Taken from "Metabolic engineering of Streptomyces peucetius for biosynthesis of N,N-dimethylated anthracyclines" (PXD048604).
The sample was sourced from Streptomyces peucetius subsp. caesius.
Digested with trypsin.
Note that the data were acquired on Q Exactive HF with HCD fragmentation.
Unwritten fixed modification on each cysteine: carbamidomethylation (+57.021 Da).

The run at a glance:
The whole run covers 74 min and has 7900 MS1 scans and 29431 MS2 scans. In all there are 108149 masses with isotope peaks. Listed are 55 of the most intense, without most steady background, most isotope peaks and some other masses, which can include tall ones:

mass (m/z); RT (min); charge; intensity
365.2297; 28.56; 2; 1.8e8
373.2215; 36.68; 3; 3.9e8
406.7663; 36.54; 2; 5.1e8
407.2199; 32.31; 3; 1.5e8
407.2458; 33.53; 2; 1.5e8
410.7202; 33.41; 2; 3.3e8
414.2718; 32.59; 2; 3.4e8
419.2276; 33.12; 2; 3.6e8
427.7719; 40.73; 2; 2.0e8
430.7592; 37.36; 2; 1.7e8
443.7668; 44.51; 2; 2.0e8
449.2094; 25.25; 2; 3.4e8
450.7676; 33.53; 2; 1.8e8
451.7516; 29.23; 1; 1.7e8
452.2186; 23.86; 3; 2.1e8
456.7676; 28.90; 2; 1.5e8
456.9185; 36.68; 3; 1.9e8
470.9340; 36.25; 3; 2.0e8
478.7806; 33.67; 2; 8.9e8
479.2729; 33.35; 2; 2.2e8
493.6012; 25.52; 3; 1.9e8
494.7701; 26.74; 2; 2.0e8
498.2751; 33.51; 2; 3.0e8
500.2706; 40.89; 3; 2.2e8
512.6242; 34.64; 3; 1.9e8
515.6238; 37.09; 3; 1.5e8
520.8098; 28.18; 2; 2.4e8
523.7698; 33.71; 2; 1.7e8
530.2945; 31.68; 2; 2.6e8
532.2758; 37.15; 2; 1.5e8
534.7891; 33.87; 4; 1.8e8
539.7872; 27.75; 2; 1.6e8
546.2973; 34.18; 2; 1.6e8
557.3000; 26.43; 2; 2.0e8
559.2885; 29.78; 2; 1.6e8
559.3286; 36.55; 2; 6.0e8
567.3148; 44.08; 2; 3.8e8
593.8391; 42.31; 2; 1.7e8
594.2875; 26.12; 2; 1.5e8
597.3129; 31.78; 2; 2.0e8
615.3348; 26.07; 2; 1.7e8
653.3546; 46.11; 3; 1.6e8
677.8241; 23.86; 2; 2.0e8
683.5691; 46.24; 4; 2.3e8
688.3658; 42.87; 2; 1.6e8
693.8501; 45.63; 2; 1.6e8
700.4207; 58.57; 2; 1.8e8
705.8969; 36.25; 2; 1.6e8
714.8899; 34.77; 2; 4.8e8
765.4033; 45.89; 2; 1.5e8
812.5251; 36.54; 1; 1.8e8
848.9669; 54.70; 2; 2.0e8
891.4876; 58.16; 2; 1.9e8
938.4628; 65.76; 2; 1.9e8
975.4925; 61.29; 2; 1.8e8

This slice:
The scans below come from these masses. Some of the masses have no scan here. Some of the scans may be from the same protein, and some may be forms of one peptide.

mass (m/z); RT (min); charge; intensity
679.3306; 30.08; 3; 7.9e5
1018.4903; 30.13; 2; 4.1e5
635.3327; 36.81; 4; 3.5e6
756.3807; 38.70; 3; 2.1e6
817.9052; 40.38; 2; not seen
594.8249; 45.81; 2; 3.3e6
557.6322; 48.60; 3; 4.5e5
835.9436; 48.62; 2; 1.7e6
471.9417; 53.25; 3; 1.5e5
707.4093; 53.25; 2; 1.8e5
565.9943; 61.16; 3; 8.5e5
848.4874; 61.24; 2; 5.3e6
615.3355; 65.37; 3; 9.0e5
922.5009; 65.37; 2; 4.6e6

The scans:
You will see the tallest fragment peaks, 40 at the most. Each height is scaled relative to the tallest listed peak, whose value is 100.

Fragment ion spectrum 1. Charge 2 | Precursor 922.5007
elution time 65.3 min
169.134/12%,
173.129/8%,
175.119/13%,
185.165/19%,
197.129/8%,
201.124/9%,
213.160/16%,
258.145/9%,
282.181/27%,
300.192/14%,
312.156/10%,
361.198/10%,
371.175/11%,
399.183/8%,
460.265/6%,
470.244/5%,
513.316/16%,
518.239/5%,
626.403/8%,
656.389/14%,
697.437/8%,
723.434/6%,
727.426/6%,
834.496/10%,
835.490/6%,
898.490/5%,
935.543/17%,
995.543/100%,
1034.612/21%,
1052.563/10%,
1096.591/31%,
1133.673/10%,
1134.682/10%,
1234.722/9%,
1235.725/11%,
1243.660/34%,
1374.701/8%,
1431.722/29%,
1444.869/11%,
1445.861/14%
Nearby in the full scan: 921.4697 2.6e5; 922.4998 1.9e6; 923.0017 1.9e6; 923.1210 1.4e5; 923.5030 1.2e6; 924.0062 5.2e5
Fragment matches:
995.543,y9
1243.660,y11
1096.591,y10
1431.722,y13
282.181,b3-H2O
185.165,a2
213.160,b2
656.389,y5
300.192,b3
175.119,y1
169.134,internal PV-CO
361.198,y2
258.145,internal SIG
201.124,internal IS
173.129,internal IS-CO
1374.701,y12
197.129,internal PV
460.265,y3
727.426,y6
898.490,y8
Sequence: VISIGMFTPGNAPVVWR
Assignment confidence: 99%
Source protein: Iron-sulfur cluster carrier protein (OGH68_24060, A0ABY6IE63)

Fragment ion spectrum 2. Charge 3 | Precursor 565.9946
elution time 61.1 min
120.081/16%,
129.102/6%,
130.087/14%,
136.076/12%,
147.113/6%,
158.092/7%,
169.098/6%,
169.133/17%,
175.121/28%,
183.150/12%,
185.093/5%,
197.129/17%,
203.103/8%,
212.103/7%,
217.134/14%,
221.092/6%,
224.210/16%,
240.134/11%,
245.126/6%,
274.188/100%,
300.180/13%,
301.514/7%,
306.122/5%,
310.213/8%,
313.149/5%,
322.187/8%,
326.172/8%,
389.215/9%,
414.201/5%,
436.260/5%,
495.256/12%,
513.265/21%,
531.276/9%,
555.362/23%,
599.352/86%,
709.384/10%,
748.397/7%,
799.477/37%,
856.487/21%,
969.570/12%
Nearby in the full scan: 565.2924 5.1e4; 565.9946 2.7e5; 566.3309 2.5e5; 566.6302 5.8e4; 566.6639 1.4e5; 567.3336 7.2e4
Fragment matches:
274.188,y2
599.352,y5
799.477,y7
175.121,y1
856.487,y8
513.265,b6-H2O
197.129,internal VP
169.133,internal VP-CO
300.180,y5^2
969.570,y9
709.384,b8-H2O
389.215,y3
531.276,b6
326.172,internal PID
203.103,b2
310.213,internal PVL
158.092,y1-NH3
414.201,b5-H2O
185.093,b2-H2O
313.149,b4-H2O
Sequence: TTGATVPVLGSIPIDVR
Assignment confidence: 99%
Source protein: Iron-sulfur cluster carrier protein (OGH68_24060, A0ABY6IE63)

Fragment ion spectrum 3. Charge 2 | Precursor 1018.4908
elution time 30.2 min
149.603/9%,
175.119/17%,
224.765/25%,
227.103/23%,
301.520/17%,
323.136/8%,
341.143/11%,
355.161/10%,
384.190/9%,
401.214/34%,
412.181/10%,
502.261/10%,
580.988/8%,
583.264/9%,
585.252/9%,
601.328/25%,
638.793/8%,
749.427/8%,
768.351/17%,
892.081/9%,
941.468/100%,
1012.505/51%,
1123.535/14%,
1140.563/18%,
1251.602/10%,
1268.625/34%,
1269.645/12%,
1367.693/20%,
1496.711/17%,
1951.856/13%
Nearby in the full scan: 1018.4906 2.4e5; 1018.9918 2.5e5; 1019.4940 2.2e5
Fragment matches:
941.468,y9
1012.505,y10
1268.625,y12
401.214,y3
601.328,y5
227.103,internal PE
1367.693,y13
1140.563,y11
175.119,y1
768.351,b8
1123.535,y11-NH3
341.143,internal GGPE
1251.602,y12-NH3
412.181,b5
502.261,y4
355.161,internal PEQ
384.190,y3-NH3
Sequence: AGGPEQEVQQAPAGDVTPER
Assignment confidence: 99%

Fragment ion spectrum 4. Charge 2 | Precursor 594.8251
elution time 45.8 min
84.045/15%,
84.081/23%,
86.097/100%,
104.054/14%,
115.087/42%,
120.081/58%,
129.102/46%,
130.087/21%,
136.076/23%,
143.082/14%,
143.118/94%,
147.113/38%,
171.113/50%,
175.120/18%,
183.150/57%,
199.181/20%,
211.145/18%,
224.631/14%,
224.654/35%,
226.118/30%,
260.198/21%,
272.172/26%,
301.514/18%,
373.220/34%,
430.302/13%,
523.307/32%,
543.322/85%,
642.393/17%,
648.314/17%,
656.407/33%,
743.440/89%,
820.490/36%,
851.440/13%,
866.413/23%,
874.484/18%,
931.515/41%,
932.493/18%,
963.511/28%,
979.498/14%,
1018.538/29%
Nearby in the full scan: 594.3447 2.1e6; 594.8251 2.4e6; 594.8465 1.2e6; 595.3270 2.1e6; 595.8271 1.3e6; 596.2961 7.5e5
Fragment matches:
86.097,L/I immonium
143.118,a2
743.440,y7
543.322,y5
171.113,b2
931.515,y9
373.220,y3
656.407,y6
1018.538,y10
272.172,y2
175.120,y1
874.484,y8
104.054,M immonium
Sequence: GLSGMSLGITPR
Assignment confidence: 99%
Source protein: Iron-sulfur cluster carrier protein (OGH68_24060, A0ABY6IE63)

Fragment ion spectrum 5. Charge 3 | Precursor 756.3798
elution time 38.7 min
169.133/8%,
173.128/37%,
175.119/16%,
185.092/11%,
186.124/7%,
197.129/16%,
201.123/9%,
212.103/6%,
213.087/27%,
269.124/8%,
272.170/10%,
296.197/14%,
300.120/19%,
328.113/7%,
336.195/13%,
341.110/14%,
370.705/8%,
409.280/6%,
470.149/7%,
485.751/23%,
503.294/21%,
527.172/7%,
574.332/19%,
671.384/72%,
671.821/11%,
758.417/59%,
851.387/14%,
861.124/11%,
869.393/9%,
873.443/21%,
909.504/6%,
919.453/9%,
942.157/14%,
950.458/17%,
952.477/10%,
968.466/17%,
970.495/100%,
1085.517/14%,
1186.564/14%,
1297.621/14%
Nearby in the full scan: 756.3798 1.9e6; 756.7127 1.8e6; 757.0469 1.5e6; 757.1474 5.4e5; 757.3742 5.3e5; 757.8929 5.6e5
Fragment matches:
970.495,y10
671.384,y7
758.417,y8
213.087,internal DP
485.751,y10^2
503.294,y5
873.443,y9
300.120,internal PDS
574.332,y6
950.458,b10-H2O
968.466,b10
197.129,internal PV
175.119,y1
1085.517,y11
851.387,b9-H2O
296.197,internal PVV
1186.564,y12
1297.621,b13
341.110,b4-H2O
336.195,y7^2
185.092,internal SP
952.477,y10-H2O
869.393,b9
370.705,y8-H2O^2
169.133,internal PV-CO
186.124,internal GK
328.113,internal DPD
527.172,b6-H2O
470.149,b5-H2O
409.280,internal PVVL
Sequence: EGGDEGKPVVLTDPDSPAGSALR
Assignment confidence: 99%
Source protein: Iron-sulfur cluster carrier protein (OGH68_24060, A0ABY6IE63)

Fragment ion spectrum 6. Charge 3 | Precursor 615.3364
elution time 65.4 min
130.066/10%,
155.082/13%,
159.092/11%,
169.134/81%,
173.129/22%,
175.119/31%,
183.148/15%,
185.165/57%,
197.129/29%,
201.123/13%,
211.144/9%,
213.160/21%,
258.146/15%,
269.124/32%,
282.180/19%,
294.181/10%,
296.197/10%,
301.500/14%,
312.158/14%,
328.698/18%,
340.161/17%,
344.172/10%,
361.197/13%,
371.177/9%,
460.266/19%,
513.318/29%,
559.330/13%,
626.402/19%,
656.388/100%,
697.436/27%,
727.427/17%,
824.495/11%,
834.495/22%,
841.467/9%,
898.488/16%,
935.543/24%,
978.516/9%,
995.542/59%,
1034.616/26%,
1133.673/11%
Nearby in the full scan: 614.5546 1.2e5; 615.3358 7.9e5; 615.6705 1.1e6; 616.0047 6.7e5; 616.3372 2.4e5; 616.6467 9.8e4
The same neutral mass as scan 1, at another charge and at about the same time. The peaks in common include that scan's b2, y1, y2, y3, y5, y6, y8 and y9.
Fragment matches:
656.388,y5
169.134,internal PV-CO
995.542,y9
185.165,a2
269.124,internal PGN
175.119,y1
197.129,internal PV
173.129,internal IS-CO
213.160,b2
460.266,y3
282.180,b3-H2O
328.698,y5^2
727.427,y6
340.161,internal PGNA
898.488,y8
258.146,internal SIG
201.123,internal IS
361.197,y2
559.330,y4
155.082,internal PG
159.092,W immonium
296.197,internal PVV
344.172,y2-NH3
978.516,y9-NH3
841.467,y7
Sequence: VISIGMFTPGNAPVVWR
Assignment confidence: 99%
Source protein: Iron-sulfur cluster carrier protein (OGH68_24060, A0ABY6IE63)

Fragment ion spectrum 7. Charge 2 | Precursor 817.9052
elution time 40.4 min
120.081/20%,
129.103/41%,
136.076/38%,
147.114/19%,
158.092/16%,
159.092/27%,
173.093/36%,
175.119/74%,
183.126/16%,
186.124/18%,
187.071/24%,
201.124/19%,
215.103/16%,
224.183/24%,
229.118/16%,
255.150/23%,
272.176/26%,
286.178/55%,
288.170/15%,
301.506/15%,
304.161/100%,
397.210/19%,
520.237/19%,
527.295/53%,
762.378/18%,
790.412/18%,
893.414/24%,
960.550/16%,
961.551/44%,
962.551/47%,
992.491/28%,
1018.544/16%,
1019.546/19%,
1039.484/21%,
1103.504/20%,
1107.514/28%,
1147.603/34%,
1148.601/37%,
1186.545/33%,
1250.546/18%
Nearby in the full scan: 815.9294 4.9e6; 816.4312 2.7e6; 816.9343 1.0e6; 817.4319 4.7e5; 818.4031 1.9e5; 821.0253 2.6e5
Fragment matches:
286.178,a3
129.103,y1-H2O
1186.545,b11-H2O
1107.514,y9
992.491,y8
893.414,y7
397.210,b4-H2O
147.114,y1
762.378,y6
215.103,b2
Sequence: VDVTLDVMSDEQRK
Assignment confidence: 90%
Source protein: Iron-sulfur cluster carrier protein (OGH68_24060, A0ABY6IE63)

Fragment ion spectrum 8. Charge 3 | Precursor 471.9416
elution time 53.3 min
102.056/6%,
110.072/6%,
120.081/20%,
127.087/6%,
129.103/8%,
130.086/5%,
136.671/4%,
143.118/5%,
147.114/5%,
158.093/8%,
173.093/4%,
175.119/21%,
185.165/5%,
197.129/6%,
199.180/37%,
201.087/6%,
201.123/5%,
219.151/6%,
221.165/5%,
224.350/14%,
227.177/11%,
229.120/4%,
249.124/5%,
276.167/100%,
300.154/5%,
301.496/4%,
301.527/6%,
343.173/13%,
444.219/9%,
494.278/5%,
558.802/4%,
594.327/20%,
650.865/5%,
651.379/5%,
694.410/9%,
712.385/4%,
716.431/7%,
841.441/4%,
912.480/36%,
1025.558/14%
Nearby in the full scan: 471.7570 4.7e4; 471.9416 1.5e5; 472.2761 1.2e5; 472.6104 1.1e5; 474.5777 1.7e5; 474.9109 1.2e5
Fragment matches:
276.167,y2
199.180,a2
175.119,y1
594.327,y10^2
227.177,b2
158.093,y1-NH3
201.087,internal AE
102.056,E immonium
494.278,y8^2
650.865,y11^2
201.123,internal EV-CO
300.154,internal AEV
558.802,y9^2
229.120,internal EV
173.093,internal AE-CO
Sequence: LLAEVIRDLDTR
Assignment confidence: 99%

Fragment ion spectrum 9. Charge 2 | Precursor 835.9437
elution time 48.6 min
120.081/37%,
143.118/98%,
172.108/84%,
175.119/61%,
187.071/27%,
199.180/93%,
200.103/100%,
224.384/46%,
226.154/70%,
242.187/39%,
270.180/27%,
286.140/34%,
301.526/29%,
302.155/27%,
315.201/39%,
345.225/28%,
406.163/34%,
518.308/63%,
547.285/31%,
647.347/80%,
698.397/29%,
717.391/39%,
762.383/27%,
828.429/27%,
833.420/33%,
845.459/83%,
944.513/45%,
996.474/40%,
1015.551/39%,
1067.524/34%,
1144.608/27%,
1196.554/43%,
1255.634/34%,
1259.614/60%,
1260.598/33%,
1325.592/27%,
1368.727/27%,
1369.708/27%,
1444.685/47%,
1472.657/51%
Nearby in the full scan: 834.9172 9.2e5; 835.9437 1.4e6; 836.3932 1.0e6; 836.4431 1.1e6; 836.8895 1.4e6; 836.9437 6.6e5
Fragment matches:
199.180,a2
845.459,y8
175.119,y1
1259.614,y12
1444.685,y14
944.513,y9
717.391,y7
1015.551,y10
286.140,internal DAV
547.285,y5
345.225,y3
828.429,y8-NH3
1144.608,y11
Sequence: LIGQDEAVQAVSDAVR
Assignment confidence: 99%

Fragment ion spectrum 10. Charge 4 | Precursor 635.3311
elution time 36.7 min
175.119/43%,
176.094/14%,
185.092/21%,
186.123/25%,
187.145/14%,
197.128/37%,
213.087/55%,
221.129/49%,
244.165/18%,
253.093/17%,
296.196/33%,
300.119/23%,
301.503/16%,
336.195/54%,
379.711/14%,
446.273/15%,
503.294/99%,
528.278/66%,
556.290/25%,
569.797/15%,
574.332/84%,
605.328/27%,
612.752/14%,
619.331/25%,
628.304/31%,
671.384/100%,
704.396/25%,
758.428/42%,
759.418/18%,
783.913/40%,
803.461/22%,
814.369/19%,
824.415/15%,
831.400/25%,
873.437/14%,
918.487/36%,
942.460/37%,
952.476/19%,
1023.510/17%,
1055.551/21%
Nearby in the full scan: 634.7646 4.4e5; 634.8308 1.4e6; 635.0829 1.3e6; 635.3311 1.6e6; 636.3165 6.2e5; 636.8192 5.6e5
Fragment matches:
671.384,y7
503.294,y5
574.332,y6
213.087,internal DP
336.195,y7^2
175.119,y1
783.913,b15^2
942.460,b9
197.128,internal PV
296.196,internal PVV
628.304,b6
186.123,internal GK
619.331,b12^2
300.119,internal PDS
185.092,internal SP
814.369,b8
952.476,y10-H2O
446.273,y4
569.797,b11^2
379.711,y8^2
873.437,y9
Sequence: LREGGDEGKPVVLTDPDSPAGSALR at M+2
Assignment confidence: 99%
Source protein: Iron-sulfur cluster carrier protein (OGH68_24060, A0ABY6IE63)

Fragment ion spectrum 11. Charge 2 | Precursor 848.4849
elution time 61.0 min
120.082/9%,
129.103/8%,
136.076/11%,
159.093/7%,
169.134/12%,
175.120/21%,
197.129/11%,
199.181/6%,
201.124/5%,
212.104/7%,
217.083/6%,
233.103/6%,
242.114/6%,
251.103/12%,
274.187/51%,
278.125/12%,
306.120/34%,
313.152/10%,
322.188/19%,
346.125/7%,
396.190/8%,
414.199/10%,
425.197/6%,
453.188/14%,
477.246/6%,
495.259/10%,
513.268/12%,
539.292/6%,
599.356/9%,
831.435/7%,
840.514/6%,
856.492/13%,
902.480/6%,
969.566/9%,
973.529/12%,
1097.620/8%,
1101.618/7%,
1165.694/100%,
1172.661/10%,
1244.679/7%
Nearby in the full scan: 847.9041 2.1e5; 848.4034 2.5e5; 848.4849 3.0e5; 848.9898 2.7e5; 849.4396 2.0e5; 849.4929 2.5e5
The same neutral mass as scan 2, at another charge and at about the same time. The peaks in common include that scan's y1, y2, y5, y8 and y9.
Fragment matches:
1165.694,y11
274.187,y2
175.120,y1
856.492,y8
169.134,internal VP-CO
513.268,b6-H2O
197.129,internal VP
313.152,b4-H2O
414.199,b5-H2O
599.356,y5
969.566,y9
1097.620,b12
242.114,b3-H2O
201.124,internal TV
Sequence: TTGATVPVLGSIPIDVR
Assignment confidence: 90%
Source protein: Iron-sulfur cluster carrier protein (OGH68_24060, A0ABY6IE63)

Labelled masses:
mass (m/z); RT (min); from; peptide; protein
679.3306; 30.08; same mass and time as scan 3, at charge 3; AGGPEQEVQQAPAGDVTPER; -
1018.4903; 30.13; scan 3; AGGPEQEVQQAPAGDVTPER; -
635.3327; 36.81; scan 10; LREGGDEGKPVVLTDPDSPAGSALR at M+2; Iron-sulfur cluster carrier protein (A0ABY6IE63)
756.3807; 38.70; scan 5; EGGDEGKPVVLTDPDSPAGSALR; Iron-sulfur cluster carrier protein (A0ABY6IE63)
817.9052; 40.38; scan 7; VDVTLDVMSDEQRK; Iron-sulfur cluster carrier protein (A0ABY6IE63)
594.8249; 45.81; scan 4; GLSGMSLGITPR; Iron-sulfur cluster carrier protein (A0ABY6IE63)
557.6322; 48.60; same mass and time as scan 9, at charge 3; LIGQDEAVQAVSDAVR; -
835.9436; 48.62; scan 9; LIGQDEAVQAVSDAVR; -
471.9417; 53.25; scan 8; LLAEVIRDLDTR; -
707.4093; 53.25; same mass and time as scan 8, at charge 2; LLAEVIRDLDTR; -
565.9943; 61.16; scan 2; TTGATVPVLGSIPIDVR; Iron-sulfur cluster carrier protein (A0ABY6IE63)
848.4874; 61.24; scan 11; TTGATVPVLGSIPIDVR; Iron-sulfur cluster carrier protein (A0ABY6IE63)
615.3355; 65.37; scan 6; VISIGMFTPGNAPVVWR; Iron-sulfur cluster carrier protein (A0ABY6IE63)
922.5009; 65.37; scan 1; VISIGMFTPGNAPVVWR; Iron-sulfur cluster carrier protein (A0ABY6IE63)

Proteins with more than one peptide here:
- Scans 1, 2, 4, 5, 6, 7, 10 and 11: 6 peptides of Iron-sulfur cluster carrier protein (OGH68_24060, A0ABY6IE63). These scans cover residues 74-87, 182-198, 310-351 and 363-374 of its 377 residues.